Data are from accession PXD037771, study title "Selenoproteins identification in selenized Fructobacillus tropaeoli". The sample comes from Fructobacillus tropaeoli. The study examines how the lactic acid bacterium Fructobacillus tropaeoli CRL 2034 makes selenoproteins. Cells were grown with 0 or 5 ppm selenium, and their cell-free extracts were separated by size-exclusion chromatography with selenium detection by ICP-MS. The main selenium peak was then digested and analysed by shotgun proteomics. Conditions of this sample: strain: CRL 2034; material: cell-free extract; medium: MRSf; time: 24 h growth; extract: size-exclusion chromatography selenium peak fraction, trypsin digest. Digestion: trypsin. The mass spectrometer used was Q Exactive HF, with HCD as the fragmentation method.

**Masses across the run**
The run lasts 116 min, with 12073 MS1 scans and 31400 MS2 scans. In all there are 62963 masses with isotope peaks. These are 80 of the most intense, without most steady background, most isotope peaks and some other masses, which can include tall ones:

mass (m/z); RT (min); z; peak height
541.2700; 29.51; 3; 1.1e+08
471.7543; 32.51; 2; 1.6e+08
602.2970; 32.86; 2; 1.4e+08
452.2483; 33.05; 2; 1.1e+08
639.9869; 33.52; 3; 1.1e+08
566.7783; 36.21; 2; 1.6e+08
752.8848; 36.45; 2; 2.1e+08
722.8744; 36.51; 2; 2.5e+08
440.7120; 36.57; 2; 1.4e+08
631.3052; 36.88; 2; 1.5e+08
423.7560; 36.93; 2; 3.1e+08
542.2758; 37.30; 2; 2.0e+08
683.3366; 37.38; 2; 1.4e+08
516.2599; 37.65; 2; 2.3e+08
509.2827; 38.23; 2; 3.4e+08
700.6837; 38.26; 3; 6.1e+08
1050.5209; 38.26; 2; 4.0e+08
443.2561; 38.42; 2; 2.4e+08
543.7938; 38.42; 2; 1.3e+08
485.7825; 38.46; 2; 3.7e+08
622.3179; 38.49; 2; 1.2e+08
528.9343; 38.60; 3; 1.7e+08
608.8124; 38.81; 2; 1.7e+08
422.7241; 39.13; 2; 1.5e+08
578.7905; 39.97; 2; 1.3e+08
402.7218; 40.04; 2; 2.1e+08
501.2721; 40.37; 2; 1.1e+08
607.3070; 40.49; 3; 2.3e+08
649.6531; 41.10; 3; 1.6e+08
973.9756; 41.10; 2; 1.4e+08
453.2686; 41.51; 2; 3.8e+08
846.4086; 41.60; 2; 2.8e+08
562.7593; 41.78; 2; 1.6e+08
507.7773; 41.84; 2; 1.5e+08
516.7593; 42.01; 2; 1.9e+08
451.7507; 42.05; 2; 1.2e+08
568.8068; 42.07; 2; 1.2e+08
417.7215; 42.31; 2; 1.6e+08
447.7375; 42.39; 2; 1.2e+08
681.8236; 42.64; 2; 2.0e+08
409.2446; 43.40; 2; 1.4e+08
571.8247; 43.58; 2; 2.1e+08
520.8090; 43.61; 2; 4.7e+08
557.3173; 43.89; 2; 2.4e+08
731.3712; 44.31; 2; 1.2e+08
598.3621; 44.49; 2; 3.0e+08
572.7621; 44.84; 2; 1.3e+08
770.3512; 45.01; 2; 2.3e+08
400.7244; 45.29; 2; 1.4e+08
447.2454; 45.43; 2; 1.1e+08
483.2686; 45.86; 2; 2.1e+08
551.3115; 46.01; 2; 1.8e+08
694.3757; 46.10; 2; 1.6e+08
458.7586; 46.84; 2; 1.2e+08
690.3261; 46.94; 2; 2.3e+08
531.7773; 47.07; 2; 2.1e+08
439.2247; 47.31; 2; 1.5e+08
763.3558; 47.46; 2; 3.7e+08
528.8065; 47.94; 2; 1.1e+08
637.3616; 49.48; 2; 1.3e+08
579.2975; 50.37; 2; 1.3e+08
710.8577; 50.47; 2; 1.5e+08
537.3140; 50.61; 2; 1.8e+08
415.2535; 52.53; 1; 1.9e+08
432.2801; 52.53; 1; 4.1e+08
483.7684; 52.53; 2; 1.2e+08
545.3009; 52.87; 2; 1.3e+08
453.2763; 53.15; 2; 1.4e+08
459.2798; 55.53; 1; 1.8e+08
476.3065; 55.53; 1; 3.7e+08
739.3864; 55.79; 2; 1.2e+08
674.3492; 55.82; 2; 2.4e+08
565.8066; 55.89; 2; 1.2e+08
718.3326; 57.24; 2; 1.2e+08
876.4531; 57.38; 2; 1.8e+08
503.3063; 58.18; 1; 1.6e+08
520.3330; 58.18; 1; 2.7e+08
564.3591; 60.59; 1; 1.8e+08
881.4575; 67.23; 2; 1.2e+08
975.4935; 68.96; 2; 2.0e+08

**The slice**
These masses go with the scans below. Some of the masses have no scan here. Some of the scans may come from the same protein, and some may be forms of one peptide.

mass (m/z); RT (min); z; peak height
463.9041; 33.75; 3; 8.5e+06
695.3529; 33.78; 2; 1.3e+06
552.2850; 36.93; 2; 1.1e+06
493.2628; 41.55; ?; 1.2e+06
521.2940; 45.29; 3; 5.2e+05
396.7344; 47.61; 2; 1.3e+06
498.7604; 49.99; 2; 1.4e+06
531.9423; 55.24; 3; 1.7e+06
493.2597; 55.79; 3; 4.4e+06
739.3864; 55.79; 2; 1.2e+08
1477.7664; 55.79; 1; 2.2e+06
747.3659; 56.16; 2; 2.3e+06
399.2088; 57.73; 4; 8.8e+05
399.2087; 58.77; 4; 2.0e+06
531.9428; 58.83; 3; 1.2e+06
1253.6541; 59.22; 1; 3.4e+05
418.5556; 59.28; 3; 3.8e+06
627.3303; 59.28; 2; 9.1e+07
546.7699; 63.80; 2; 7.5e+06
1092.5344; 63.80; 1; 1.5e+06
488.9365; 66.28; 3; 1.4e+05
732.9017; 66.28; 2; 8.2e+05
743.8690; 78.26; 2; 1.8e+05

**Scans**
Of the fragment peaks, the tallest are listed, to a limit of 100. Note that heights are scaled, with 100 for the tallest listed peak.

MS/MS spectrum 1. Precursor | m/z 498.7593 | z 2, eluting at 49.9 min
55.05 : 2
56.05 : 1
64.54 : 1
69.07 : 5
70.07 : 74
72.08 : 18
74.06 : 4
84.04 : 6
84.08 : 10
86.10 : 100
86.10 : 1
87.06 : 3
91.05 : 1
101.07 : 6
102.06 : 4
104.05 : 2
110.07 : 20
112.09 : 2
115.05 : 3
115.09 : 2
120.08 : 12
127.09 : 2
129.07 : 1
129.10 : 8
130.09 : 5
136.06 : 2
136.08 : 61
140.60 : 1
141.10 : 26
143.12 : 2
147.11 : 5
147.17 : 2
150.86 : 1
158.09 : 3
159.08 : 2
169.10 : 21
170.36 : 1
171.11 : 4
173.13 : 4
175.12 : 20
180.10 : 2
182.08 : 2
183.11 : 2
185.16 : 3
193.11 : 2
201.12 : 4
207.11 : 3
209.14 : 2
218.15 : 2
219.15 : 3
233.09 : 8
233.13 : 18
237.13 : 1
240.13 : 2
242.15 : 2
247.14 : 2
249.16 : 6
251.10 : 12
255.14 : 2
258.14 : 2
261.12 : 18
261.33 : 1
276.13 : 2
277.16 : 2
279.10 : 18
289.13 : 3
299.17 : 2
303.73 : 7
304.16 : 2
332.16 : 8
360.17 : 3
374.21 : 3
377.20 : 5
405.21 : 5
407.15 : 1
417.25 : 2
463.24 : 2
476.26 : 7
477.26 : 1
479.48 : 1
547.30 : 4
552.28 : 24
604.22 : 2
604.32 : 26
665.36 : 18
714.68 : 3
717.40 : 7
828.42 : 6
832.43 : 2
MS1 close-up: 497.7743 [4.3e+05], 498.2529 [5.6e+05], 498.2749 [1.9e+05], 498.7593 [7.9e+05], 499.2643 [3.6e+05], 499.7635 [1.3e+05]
Rank 1: APYIFTER
Match confidence: 99%
Protein: Small ribosomal subunit protein uS2 (rpsB, A0A3F3H1K1)
Peak annotations: immonium L/I (86.10); immonium P (70.07); immonium Y (136.08); a2 (141.10); y4 (552.28); b2 (169.10); y1 (175.12); y5 (665.36); int(PY) (261.12); int(PY-CO) (233.13); immonium F (120.08); b3 (332.16); int(YI-CO) (249.16); y6 (828.42); immonium E-H2O (84.04); y3 (405.21); immonium T (74.06); immonium E (102.06); int(PYI) (374.21); y1-NH3 (158.09); immonium R-NH3 (112.09); int(YI) (277.16); y2 (304.16); y7^2+ (463.24)

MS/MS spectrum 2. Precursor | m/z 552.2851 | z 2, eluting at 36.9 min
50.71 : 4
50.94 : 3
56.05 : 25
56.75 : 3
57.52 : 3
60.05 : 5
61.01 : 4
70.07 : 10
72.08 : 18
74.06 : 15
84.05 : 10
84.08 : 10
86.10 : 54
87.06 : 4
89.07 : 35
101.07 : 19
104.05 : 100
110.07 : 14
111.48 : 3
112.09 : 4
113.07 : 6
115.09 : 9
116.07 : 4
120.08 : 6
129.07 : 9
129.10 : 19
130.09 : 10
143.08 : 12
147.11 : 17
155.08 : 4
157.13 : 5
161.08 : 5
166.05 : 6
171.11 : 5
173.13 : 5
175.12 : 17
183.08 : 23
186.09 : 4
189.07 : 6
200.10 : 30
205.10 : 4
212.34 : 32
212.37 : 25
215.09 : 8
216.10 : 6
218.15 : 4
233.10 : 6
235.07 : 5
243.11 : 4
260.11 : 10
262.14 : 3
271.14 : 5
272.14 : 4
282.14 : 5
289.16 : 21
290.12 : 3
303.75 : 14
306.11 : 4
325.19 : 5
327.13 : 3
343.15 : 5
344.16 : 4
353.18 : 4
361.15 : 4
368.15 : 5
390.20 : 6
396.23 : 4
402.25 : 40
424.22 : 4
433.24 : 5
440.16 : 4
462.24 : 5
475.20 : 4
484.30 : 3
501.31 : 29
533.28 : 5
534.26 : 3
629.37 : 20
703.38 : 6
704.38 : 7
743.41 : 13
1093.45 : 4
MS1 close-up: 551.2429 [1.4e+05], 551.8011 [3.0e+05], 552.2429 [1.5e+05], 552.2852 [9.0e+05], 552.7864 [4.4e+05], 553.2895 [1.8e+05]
Rank 1: AGMTNQVINR
Match confidence: 99%
Protein: Panthothenate kinase (CoaA) (FTRO_0070420, A0A3F3HG69)
Peak annotations: immonium M (104.05); immonium L/I (86.10); y3 (402.25); y4 (501.31); y2 (289.16); y5 (629.37); a2 (101.07); immonium V (72.08); y1 (175.12); immonium T (74.06); y6 (743.41); b3 (260.11); immonium Q-NH3 (84.05); b2 (129.07); int(MT-H2O) (215.09); int(GM) (189.07); int(TN) (216.10); int(MT) (233.10); int(GM-CO) (161.08); b4-H2O (343.15); y2-NH3 (272.14); int(TNQ) (344.16); b4 (361.15); int(NQ) (243.11); immonium R-NH3 (112.09); b5 (475.20); immonium N (87.06); int(MT-CO) (205.10); int(GMT) (290.12)

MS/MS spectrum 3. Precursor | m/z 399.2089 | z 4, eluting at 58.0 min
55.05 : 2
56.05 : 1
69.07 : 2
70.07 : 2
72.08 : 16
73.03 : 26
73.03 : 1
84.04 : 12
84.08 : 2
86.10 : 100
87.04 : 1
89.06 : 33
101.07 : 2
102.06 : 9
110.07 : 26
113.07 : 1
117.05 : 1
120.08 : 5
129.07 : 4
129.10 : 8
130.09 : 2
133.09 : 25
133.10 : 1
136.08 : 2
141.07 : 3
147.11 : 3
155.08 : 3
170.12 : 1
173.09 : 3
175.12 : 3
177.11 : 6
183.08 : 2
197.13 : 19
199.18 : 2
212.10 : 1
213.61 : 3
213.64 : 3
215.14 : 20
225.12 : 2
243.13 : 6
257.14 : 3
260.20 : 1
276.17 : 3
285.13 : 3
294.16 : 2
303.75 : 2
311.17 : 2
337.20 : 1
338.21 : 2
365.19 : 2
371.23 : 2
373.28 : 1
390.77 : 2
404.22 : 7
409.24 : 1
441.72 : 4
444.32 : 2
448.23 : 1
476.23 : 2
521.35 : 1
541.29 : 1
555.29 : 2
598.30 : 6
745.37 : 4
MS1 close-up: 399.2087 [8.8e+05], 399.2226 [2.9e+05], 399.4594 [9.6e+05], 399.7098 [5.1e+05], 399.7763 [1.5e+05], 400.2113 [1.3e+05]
Rank 1: ELLEAGVHFGHQTR
Match confidence: 99%
Protein: Small ribosomal subunit protein uS2 (rpsB, A0A3F3H1K1)
Peak annotations: immonium L/I (86.10); immonium H (110.07); a2 (215.14); immonium V (72.08); immonium E-H2O (84.04); a1 (102.06); y3 (404.22); y5 (598.30); b2 (243.13); immonium F (120.08); y7^2+ (441.72); y6 (745.37); int(AG) (129.07); int(HF) (285.13); y1 (175.12); int(HF-CO) (257.14); y2 (276.17); b2-H2O (225.12); int(GVH) (294.16); y10^2+ (555.29); immonium Q (101.07); b3-H2O (338.21); int(AGVH) (365.19); y4 (541.29)

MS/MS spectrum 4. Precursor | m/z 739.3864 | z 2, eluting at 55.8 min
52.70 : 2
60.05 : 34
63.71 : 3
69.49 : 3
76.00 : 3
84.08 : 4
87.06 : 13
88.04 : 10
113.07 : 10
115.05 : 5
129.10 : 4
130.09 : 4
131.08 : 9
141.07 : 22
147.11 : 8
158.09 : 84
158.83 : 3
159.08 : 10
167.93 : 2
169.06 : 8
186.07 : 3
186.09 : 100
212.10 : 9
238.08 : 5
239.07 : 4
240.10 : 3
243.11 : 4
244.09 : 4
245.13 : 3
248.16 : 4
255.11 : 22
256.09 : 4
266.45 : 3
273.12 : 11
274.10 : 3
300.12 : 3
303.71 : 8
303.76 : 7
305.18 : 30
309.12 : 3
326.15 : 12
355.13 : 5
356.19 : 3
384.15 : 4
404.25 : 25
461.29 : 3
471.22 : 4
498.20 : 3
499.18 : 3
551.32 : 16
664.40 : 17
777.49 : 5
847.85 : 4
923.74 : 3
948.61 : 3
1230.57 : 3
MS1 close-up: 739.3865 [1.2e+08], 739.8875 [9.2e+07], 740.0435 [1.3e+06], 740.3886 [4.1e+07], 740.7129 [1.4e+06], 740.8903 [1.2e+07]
Rank 1: NASADGANILFVGTK
Match confidence: 99%
Protein: Small ribosomal subunit protein uS2 (rpsB, A0A3F3H1K1)
Peak annotations: b2 (186.09); a2 (158.09); immonium S (60.05); y3 (305.18); y4 (404.25); int(AS-H2O) (141.07); b3-H2O (255.11); y6 (664.40); y5 (551.32); a1 (87.06); b4-H2O (326.15); b3 (273.12); int(AS) (159.08); immonium D (88.04); int(AS-CO) (131.08); y1 (147.11); b2-NH3 (169.06); y7 (777.49); b3-NH3 (256.09); int(ADG) (244.09); y2 (248.16); y1-NH3 (130.09); y1-H2O (129.10); int(GAN) (243.11); immonium K-NH3 (84.08); b6-H2O (498.20); b6-NH3 (499.18); a3 (245.13); int(GANI) (356.19); int(SAD) (274.10)

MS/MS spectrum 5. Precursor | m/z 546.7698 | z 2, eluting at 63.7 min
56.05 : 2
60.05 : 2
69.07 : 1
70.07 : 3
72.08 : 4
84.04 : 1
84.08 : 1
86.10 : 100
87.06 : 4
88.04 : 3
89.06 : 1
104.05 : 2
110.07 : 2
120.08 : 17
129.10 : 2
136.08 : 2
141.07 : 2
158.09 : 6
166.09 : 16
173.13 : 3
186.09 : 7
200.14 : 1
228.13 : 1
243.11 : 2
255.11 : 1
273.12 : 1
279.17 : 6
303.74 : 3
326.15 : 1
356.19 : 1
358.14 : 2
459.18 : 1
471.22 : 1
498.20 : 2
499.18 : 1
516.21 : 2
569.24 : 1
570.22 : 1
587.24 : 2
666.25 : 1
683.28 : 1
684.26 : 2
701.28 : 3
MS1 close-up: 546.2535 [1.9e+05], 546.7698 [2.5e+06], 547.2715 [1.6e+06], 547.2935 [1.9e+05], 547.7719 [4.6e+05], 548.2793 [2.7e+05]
Against scan 4, the neutral mass is about 385.23 Da lighter. Shared peaks include scan 4's b2 and b3. Shifted by that mass: scan 4's y5 to 166.09 (y1 here), y6 to 279.17 (y2 here).
Rank 1: NASADGANILF
Match confidence: 99%
Protein: Small ribosomal subunit protein uS2 (rpsB, A0A3F3H1K1)
Peak annotations: immonium L/I (86.10); immonium F (120.08); y1 (166.09); b2 (186.09); y2 (279.17); a2 (158.09); a1 (87.06); b8 (701.28); immonium D (88.04); b6 (516.21); b6-H2O (498.20); b7 (587.24); b8-NH3 (684.26); int(GAN) (243.11); immonium S (60.05); b4-H2O (326.15); b5 (459.18); b3-H2O (255.11); int(NI) (228.13); int(NI-CO) (200.14); b3 (273.12); int(GANI) (356.19)

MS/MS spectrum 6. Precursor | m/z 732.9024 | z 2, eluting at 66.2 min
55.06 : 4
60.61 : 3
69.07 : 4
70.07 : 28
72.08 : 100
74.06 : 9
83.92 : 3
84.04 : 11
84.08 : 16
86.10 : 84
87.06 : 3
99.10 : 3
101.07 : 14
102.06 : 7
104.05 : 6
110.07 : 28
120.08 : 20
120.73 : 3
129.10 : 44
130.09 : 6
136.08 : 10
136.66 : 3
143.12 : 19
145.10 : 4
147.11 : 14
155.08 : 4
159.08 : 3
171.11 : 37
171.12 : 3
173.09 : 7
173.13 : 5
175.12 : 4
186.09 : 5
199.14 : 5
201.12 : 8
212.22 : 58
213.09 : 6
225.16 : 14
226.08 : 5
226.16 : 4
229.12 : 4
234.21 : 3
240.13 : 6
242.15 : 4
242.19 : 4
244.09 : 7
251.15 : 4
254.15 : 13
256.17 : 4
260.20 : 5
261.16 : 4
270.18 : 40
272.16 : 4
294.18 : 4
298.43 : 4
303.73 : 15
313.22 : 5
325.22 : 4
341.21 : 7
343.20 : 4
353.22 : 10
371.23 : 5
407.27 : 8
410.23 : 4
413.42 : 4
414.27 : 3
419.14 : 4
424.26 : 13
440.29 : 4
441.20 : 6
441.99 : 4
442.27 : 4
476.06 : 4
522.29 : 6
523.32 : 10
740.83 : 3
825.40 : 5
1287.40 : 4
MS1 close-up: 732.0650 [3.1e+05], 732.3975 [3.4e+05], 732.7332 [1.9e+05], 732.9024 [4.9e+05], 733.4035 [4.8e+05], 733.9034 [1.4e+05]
Rank 1: GLVATVVSTDDFLK
Match confidence: 99%
Protein: Panthothenate kinase (CoaA) (FTRO_0070420, A0A3F3HG69)
Peak annotations: immonium V (72.08); immonium L/I (86.10); y1-H2O (129.10); b3 (270.18); b2 (171.11); immonium F (120.08); a2 (143.12); immonium K-NH3 (84.08); y1 (147.11); int(VAT-H2O) (254.15); b5-H2O (424.26); b6-H2O (523.32); immonium T (74.06); y3 (407.27); int(TV) (201.12); int(AT) (173.09); b4 (341.21); y4 (522.29); y1-NH3 (130.09); y7 (825.40); a4 (313.22); int(TV-CO) (173.13); int(VV) (199.14); int(VATV) (371.23); y2 (260.20); int(AT-CO) (145.10); int(FL) (261.16); a3 (242.19); b5 (442.27); int(VAT) (272.16); int(AT-H2O) (155.08); int(STDD) (419.14); a5 (414.27)

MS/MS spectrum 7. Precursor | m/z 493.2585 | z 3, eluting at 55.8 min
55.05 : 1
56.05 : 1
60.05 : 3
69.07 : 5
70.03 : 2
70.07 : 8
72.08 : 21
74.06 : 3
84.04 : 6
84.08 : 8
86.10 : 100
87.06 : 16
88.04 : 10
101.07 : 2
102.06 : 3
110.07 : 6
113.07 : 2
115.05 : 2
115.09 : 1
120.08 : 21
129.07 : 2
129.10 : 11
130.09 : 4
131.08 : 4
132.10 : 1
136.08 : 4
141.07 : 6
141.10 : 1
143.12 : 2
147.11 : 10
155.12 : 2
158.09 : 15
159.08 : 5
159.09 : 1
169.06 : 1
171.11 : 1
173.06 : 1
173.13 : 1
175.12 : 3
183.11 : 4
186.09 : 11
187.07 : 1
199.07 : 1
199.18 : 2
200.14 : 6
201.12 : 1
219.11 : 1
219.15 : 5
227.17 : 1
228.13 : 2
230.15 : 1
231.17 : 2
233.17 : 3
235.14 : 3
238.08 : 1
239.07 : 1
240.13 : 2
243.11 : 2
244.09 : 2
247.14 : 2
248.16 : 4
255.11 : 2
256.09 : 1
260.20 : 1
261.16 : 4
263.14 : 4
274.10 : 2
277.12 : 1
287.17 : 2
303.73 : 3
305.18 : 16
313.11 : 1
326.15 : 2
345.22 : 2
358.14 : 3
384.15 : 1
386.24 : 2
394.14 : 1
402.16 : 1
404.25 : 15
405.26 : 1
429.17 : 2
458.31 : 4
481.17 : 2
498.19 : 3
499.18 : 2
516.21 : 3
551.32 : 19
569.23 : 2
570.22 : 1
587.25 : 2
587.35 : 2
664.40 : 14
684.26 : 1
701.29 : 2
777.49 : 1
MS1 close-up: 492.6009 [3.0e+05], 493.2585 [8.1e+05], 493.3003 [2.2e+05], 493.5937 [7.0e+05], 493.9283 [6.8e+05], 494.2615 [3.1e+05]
The same neutral mass as scan 4, in a different charge state and at about the same time. The peaks in common include scan 4's b2, y1, y2, y3, y4, y5, y6 and y7.
Rank 1: NASADGANILFVGTK
Match confidence: 99%
Protein: Small ribosomal subunit protein uS2 (rpsB, A0A3F3H1K1)
Peak annotations: immonium L/I (86.10); immonium F (120.08); immonium V (72.08); y5 (551.32); y3 (305.18); a1 (87.06); y4 (404.25); a2 (158.09); y6 (664.40); b2 (186.09); y1-H2O (129.10); immonium D (88.04); y1 (147.11); immonium K-NH3 (84.08); int(NI-CO) (200.14); int(AS-H2O) (141.07); int(FV-CO) (219.15); int(AS) (159.08); int(AS-CO) (131.08); y2 (248.16); y1-NH3 (130.09); int(LF) (261.16); b6 (516.21); immonium S (60.05); int(LF-CO) (233.17); b6-H2O (498.19); y1^2+ (74.06); int(DGAN) (358.14); int(FV) (247.14); y3-H2O (287.17); int(ADG) (244.09); b6-NH3 (499.18); b3-H2O (255.11); y4-H2O (386.24); int(NI) (228.13); b7-H2O (569.23); int(GA-CO) (101.07); b8 (701.29); int(IL-CO) (199.18); b7 (587.25); int(GAN) (243.11); int(GA) (129.07); int(SAD) (274.10); b4-H2O (326.15); b7-NH3 (570.22); y2-H2O (230.15); b8-NH3 (684.26); int(AD) (187.07); b2-NH3 (169.06); int(IL) (227.17); y7 (777.49); int(DG) (173.06); b3-NH3 (256.09)

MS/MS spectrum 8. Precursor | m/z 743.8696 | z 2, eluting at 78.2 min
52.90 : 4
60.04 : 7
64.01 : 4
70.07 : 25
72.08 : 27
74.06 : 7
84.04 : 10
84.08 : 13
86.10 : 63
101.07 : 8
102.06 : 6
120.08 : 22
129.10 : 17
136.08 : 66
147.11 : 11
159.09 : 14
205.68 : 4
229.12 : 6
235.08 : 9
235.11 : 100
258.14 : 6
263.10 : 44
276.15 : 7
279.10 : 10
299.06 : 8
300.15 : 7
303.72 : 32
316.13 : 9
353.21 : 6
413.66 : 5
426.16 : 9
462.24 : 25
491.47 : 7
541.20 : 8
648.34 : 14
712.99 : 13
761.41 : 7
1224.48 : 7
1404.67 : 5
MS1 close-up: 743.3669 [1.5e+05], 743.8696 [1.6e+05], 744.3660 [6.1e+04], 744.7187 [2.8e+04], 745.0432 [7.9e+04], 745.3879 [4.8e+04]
Rank 1: DFYDLALSVWEK isolated at M+1
Match confidence: 99%
Protein: Panthothenate kinase (CoaA) (FTRO_0070420, A0A3F3HG69)
Peak annotations: a2 (235.11); immonium Y (136.08); immonium L/I (86.10); b2 (263.10); immonium V (72.08); y3 (462.24); immonium F (120.08); y1-H2O (129.10); y5 (648.34); immonium W (159.09); immonium K-NH3 (84.08); y1 (147.11); immonium E-H2O (84.04); int(YD) (279.10); b3 (426.16); int(WE) (316.13); b4 (541.20); y2 (276.15); int(DLA) (300.15); immonium S (60.04); y6 (761.41); int(DL) (229.12); y2-H2O (258.14); immonium E (102.06)

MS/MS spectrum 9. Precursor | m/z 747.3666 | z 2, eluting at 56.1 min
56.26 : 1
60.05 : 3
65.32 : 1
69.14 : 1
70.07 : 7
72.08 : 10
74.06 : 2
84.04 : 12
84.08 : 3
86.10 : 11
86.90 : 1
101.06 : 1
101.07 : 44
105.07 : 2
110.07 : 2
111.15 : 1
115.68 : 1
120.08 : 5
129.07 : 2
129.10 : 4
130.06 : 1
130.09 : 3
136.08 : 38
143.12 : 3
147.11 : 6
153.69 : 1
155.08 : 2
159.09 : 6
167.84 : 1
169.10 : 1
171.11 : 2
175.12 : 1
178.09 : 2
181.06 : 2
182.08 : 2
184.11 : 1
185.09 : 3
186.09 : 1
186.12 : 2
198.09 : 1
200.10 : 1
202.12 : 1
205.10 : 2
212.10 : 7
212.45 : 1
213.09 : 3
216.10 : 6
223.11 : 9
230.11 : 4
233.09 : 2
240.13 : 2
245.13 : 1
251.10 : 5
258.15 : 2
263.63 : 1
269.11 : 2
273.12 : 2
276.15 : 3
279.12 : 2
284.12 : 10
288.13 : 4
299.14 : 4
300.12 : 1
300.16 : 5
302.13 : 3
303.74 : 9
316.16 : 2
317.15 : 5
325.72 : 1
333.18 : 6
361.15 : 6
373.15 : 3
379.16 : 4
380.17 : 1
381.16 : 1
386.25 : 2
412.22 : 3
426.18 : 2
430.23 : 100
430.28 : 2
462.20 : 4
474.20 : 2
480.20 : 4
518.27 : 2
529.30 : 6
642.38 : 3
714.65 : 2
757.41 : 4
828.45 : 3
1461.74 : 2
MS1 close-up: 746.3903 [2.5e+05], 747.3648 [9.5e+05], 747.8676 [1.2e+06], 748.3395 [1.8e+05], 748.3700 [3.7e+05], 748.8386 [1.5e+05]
Rank 1: YSQTWADIVPGEK
Match confidence: 99%
Protein: Panthothenate kinase (CoaA) (FTRO_0070420, A0A3F3HG69)
Peak annotations: y4 (430.23); immonium Q (101.07); immonium Y (136.08); immonium E-H2O (84.04); immonium L/I (86.10); immonium V (72.08); int(PGE) (284.12); a2 (223.11); immonium P (70.07); int(QT-H2O) (212.10); y5 (529.30); b3-H2O (361.15); y1 (147.11); immonium W (159.09); int(SQ) (216.10); y3 (333.18); b2 (251.10); int(ADI) (300.16); int(SQT) (317.15); int(QT) (230.11); y1-H2O (129.10); int(TW) (288.13); b3 (379.16); b4-H2O (462.20); int(SQT-H2O) (299.14); b4 (480.20); y7 (757.41); y8 (828.45); y4-H2O (412.22); immonium K-NH3 (84.08); y6 (642.38); int(WAD) (373.15); y2 (276.15); immonium S (60.05); y1-NH3 (130.09); b2-H2O (233.09); y2-H2O (258.15); int(PG) (155.08); int(TWAD) (474.20); immonium T (74.06); int(SQ-H2O) (198.09); int(QT-CO) (202.12)

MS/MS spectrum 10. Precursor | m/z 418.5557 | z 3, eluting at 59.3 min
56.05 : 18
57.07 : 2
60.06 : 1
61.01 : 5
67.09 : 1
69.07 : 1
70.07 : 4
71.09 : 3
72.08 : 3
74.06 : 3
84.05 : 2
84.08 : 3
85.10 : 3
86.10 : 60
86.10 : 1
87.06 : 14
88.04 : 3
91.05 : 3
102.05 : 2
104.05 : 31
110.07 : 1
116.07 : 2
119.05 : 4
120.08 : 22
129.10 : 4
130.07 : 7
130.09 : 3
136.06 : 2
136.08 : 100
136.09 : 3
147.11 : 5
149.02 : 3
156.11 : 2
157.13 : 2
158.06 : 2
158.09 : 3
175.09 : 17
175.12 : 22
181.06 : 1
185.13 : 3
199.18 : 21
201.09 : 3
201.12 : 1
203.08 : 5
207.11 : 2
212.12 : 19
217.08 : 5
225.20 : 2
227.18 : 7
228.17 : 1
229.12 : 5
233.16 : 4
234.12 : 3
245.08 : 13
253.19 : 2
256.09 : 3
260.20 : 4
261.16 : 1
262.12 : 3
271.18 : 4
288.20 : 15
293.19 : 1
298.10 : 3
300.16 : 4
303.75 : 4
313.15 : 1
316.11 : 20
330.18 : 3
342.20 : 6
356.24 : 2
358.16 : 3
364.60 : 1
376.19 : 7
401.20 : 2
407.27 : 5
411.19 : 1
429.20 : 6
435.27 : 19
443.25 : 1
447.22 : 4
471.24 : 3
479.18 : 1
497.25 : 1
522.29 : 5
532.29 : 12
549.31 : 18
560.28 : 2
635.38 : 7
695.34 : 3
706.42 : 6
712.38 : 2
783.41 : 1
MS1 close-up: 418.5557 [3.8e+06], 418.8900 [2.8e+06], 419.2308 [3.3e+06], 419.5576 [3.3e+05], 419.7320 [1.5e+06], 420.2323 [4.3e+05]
Rank 1: LIDEAYNFIR
Match confidence: 99%
Protein: Small ribosomal subunit protein uS2 (rpsB, A0A3F3H1K1)
Peak annotations: immonium Y (136.08); immonium L/I (86.10); y1 (175.12); immonium F (120.08); a2 (199.18); int(DEA) (316.11); y3 (435.27); y4 (549.31); y2 (288.20); immonium N (87.06); int(DE) (245.08); y4-NH3 (532.29); b2 (227.18); int(IDEA) (429.20); b3 (342.20); int(DE-CO) (217.08); int(ID) (229.12); int(FI-CO) (233.16); y2-NH3 (271.18); int(NF-CO) (234.12); int(EA) (201.09); int(IDE) (358.16); int(NF) (262.12); y1-NH3 (158.09); y5-NH3 (695.34); immonium D (88.04); int(DEA-H2O) (298.10); b4 (471.24); immonium E (102.05); immonium E-H2O (84.05); y5 (712.38); int(ID-CO) (201.12); int(FI) (261.16); y6 (783.41); int(DEAY) (479.18)

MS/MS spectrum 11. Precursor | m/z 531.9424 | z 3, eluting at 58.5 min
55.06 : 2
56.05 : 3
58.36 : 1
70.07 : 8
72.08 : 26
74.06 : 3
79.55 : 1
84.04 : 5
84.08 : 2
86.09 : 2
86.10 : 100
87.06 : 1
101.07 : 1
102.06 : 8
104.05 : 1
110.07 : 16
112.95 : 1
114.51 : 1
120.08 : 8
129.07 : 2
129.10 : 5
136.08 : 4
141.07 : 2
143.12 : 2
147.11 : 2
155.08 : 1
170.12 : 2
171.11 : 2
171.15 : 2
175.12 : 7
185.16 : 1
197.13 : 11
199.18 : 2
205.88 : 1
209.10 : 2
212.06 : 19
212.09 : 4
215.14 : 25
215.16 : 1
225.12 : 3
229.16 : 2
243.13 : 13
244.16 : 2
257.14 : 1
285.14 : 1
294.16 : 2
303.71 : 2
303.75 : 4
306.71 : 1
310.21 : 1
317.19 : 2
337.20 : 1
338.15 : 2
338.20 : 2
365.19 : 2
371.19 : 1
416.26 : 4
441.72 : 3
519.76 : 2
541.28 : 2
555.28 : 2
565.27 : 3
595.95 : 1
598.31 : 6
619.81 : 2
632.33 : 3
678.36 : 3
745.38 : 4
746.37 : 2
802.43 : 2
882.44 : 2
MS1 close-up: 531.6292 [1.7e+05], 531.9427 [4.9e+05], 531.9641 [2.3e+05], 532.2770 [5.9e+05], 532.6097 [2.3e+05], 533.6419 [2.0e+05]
Same neutral mass as scan 3, in a different charge state. Shared peaks include that scan's b2, y1, y4, y5, y6, y7^2+ and y10^2+.
Rank 1: ELLEAGVHFGHQTR
Match confidence: 99%
Protein: Small ribosomal subunit protein uS2 (rpsB, A0A3F3H1K1)
Peak annotations: immonium L/I (86.10); immonium V (72.08); a2 (215.14); immonium H (110.07); b2 (243.13); immonium F (120.08); a1 (102.06); y1 (175.12); y5 (598.31); immonium E-H2O (84.04); y6 (745.38); y7^2+ (441.72); b2-H2O (225.12); immonium T (74.06); y10^2+ (555.28); b3-H2O (338.20); int(AGVH) (365.19); y11^2+ (619.81); y4 (541.28); int(GVH) (294.16); y9^2+ (519.76); int(AG) (129.07); y7 (882.44); immonium Q (101.07); int(HF) (285.14); int(LEAG) (371.19)

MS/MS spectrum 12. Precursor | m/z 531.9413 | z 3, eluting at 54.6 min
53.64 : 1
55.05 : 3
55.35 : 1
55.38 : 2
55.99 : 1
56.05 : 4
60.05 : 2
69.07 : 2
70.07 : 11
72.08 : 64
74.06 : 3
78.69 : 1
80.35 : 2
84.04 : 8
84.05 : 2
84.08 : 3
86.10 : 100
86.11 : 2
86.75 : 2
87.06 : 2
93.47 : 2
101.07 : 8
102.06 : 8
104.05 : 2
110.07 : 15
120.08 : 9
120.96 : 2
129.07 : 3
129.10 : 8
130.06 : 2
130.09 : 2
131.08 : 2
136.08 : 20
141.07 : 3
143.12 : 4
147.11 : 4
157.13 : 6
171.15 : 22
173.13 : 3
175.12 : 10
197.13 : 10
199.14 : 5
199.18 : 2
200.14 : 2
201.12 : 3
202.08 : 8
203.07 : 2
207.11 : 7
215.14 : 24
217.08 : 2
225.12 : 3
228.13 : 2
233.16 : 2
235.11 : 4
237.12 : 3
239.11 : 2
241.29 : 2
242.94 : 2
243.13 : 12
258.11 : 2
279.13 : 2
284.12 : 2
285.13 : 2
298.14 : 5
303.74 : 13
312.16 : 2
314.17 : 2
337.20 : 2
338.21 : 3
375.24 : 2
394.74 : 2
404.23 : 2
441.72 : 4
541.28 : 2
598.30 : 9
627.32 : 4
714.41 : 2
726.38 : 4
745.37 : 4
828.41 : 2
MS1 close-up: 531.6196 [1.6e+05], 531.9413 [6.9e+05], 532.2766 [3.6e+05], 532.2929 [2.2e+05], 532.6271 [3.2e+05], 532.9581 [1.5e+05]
The same precursor as scan 11, but 4 min earlier. Recurring here: scan 11's b2, y1, y4, y5, y6 and y7^2+.
Rank 1: ELLEAGVHFGHQTR
Match confidence: 99%
Protein: Small ribosomal subunit protein uS2 (rpsB, A0A3F3H1K1)
Peak annotations: immonium L/I (86.10); immonium V (72.08); a2 (215.14); immonium H (110.07); b2 (243.13); y1 (175.12); immonium F (120.08); y5 (598.30); immonium E-H2O (84.04); a1 (102.06); immonium Q (101.07); y7^2+ (441.72); y6 (745.37); b2-H2O (225.12); immonium T (74.06); b3-H2O (338.21); int(AG) (129.07); int(LEA) (314.17); int(EAG) (258.11); int(AGV) (228.13); int(HF) (285.13); y3 (404.23); y4 (541.28)

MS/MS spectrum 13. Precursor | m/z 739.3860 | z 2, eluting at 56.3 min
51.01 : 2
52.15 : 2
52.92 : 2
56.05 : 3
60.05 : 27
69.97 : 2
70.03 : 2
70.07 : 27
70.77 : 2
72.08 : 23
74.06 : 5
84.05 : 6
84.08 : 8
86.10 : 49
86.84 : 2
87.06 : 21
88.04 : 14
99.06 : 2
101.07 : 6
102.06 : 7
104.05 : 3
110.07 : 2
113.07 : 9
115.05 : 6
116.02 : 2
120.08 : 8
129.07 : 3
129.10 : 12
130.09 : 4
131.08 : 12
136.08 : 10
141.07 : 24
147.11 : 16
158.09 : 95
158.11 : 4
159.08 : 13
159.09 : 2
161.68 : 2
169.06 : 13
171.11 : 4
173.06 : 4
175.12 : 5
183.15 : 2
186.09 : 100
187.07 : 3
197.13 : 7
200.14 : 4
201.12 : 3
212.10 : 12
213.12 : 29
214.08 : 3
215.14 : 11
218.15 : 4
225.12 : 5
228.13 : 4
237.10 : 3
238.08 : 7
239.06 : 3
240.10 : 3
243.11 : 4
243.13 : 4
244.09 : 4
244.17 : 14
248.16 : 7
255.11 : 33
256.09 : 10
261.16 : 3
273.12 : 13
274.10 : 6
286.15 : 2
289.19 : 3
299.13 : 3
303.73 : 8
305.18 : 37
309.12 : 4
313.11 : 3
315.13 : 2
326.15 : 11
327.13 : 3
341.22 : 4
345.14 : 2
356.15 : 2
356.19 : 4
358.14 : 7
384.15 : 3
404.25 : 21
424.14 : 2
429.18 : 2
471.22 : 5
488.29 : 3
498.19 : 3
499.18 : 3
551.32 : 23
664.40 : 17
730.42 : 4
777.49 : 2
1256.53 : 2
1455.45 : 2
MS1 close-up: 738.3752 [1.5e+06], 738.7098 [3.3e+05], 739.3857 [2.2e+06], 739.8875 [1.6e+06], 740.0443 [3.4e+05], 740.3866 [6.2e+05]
Same precursor as scan 4 and at about the same time. Recurring here: scan 4's b3, y1, y2, y3, y4, y5, y6 and y7.
Rank 1: NASADGANILFVGTK
Match confidence: 99%
Protein: Small ribosomal subunit protein uS2 (rpsB, A0A3F3H1K1)
Peak annotations: b2 (186.09); a2 (158.09); immonium L/I (86.10); y3 (305.18); b3-H2O (255.11); immonium S (60.05); int(AS-H2O) (141.07); immonium V (72.08); y5 (551.32); y4 (404.25); a1 (87.06); y6 (664.40); y1 (147.11); immonium D (88.04); b3 (273.12); int(AS) (159.08); b2-NH3 (169.06); int(AS-CO) (131.08); y1-H2O (129.10); b4-H2O (326.15); b3-NH3 (256.09); immonium K-NH3 (84.08); immonium F (120.08); int(DGAN) (358.14); y2 (248.16); int(GA-CO) (101.07); int(SAD) (274.10); immonium T (74.06); y1-NH3 (130.09); int(GAN) (243.11); int(NIL) (341.22); int(DG) (173.06); int(GANI) (356.19); int(NI-CO) (200.14); int(ADG) (244.09); int(NI) (228.13); int(GA) (129.07); int(AD) (187.07); int(LF) (261.16); int(NILF) (488.29); b6-NH3 (499.18); b6-H2O (498.19); b4-NH3 (327.13); y7 (777.49); int(ASAD) (345.14); int(ADGA) (315.13)

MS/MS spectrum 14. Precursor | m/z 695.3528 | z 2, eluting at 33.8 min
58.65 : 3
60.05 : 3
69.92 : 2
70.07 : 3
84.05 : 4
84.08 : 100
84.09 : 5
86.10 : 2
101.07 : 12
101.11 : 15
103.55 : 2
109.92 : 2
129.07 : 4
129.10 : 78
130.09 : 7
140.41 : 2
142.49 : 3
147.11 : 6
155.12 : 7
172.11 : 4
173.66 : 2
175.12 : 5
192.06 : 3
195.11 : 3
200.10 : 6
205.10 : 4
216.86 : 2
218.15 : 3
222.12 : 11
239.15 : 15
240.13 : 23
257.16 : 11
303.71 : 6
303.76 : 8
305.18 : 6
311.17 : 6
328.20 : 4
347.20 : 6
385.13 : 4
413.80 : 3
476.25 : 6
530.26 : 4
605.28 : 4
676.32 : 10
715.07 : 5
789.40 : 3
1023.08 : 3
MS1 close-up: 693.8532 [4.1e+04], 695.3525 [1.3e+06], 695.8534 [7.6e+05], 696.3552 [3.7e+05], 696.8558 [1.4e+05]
Rank 1: KQASDAIAEEATR
Match confidence: 99%
Protein: Small ribosomal subunit protein uS2 (rpsB, A0A3F3H1K1)
Peak annotations: immonium K-NH3 (84.08); b2-NH3 (240.13); a1 (101.11); b2-H2O (239.15); immonium Q (101.07); b2 (257.16); y6 (676.32); y3 (347.20); b3-NH3 (311.17); y4 (476.25); y1 (175.12); b3 (328.20); y5 (605.28); b5 (530.26); immonium E-H2O (84.05); y7 (789.40); immonium S (60.05); immonium L/I (86.10)

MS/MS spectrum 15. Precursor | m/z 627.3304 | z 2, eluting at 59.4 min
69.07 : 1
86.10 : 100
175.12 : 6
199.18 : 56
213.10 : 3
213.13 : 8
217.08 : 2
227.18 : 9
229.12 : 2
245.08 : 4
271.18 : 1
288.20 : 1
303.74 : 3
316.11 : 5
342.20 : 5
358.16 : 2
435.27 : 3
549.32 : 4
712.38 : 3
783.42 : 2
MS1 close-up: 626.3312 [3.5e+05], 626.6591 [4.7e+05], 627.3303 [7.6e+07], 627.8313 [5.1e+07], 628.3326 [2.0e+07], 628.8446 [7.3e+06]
The same neutral mass as scan 10, in a different charge state and at about the same time. The peaks in common include that scan's b2, b3, y1, y2, y3, y4, y5 and y6.
Rank 1: LIDEAYNFIR
Match confidence: 99%
Protein: Small ribosomal subunit protein uS2 (rpsB, A0A3F3H1K1)
Peak annotations: immonium L/I (86.10); a2 (199.18); b2 (227.18); y1 (175.12); b3 (342.20); int(DEA) (316.11); int(DE) (245.08); y4 (549.32); y5 (712.38); y3 (435.27); int(ID) (229.12); y6 (783.42); int(DE-CO) (217.08); int(IDE) (358.16); y2-NH3 (271.18); y2 (288.20)

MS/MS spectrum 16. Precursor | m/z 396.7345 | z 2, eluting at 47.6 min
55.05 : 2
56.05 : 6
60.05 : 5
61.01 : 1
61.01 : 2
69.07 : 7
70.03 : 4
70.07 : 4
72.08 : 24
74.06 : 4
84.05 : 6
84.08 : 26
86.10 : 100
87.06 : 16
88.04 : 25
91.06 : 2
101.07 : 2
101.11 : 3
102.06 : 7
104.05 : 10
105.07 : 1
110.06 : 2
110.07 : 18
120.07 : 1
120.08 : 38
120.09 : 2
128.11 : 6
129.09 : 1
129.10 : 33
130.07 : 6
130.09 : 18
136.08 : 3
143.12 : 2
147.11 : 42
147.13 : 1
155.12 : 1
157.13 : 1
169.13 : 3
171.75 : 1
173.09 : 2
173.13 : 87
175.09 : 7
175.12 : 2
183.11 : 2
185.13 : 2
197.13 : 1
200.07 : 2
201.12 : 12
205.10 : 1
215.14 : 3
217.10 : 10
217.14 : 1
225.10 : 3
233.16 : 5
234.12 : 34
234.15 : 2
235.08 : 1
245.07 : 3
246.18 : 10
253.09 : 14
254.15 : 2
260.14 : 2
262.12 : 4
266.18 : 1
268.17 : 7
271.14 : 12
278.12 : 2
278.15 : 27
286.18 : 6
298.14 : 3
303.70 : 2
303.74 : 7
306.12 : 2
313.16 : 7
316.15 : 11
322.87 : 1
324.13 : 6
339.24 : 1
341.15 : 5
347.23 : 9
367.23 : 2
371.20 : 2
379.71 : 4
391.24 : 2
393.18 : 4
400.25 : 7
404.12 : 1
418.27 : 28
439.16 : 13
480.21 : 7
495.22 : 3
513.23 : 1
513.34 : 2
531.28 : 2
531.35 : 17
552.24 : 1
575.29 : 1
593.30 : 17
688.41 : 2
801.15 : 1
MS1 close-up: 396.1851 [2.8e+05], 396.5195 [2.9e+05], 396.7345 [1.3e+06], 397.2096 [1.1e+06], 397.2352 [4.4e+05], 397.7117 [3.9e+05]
Rank 1: NFLATVK
Match confidence: 70%
Could also be: anything else 30%
Protein: Panthothenate kinase (CoaA) (FTRO_0070420, A0A3F3HG69), if the peptide is right
Peak annotations: immonium L/I (86.10); y1 (147.11); immonium F (120.08); a2 (234.12); y1-H2O (129.10); y4 (418.27); immonium K-NH3 (84.08); immonium V (72.08); y1-NH3 (130.09); y5 (531.35); a1 (87.06); y4-NH3^2+ (201.12); y2 (246.18); y3 (347.23); y4-H2O (400.25); int(LAT-H2O) (268.17); int(LAT) (286.18); b2 (262.12); immonium T (74.06); immonium K (101.11); y5-H2O (513.34); int(LA) (185.13); int(AT) (173.09); int(LA-CO) (157.13); y5^2+ (266.18)
Looks chimeric with: DHADIDELMK/3 at m/z 396.18, with b2 (253.09); y2 (278.15); b3 (324.13); y3 (391.24); b4 (439.16); b5 (552.24)

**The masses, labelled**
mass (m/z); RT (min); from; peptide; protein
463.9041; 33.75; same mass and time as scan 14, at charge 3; KQASDAIAEEATR; rpsB
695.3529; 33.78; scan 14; KQASDAIAEEATR; rpsB
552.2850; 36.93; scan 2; AGMTNQVINR; Panthothenate kinase (CoaA) (A0A3F3HG69)
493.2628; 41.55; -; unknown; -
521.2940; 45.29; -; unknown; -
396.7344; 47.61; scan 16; NFLATVK (uncertain); Panthothenate kinase (CoaA) (A0A3F3HG69), if the peptide is right
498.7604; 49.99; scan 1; APYIFTER; rpsB
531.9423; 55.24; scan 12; ELLEAGVHFGHQTR; rpsB
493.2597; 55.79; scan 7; NASADGANILFVGTK; rpsB
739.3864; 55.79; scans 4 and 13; NASADGANILFVGTK; rpsB
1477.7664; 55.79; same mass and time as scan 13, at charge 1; NASADGANILFVGTK; rpsB
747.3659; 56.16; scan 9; YSQTWADIVPGEK; Panthothenate kinase (CoaA) (A0A3F3HG69)
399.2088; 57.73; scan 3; ELLEAGVHFGHQTR; rpsB
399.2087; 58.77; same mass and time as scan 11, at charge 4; ELLEAGVHFGHQTR; rpsB
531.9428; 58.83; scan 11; ELLEAGVHFGHQTR; rpsB
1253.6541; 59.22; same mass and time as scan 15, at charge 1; LIDEAYNFIR; rpsB
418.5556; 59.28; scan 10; LIDEAYNFIR; rpsB
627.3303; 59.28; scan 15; LIDEAYNFIR; rpsB
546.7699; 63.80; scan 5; NASADGANILF; rpsB
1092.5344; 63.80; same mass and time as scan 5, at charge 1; NASADGANILF; rpsB
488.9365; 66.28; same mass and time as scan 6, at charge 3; GLVATVVSTDDFLK; Panthothenate kinase (CoaA) (A0A3F3HG69)
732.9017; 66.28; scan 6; GLVATVVSTDDFLK; Panthothenate kinase (CoaA) (A0A3F3HG69)
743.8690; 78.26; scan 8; DFYDLALSVWEK isolated at M+1; Panthothenate kinase (CoaA) (A0A3F3HG69)

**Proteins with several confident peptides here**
- Scans 1, 3, 4, 5, 7, 10, 11, 12, 13, 14 and 15: 6 peptides of Small ribosomal subunit protein uS2 (rpsB, A0A3F3H1K1). These scans cover residues 8-21, 28-35 and 49-86 of its 257 residues.
- Scans 2, 6, 8 and 9: 4 peptides of Panthothenate kinase (CoaA) (FTRO_0070420, A0A3F3HG69). These scans cover residues 44-57, 91-113 and 183-194 of its 234 residues. Scan 16 may belong here too.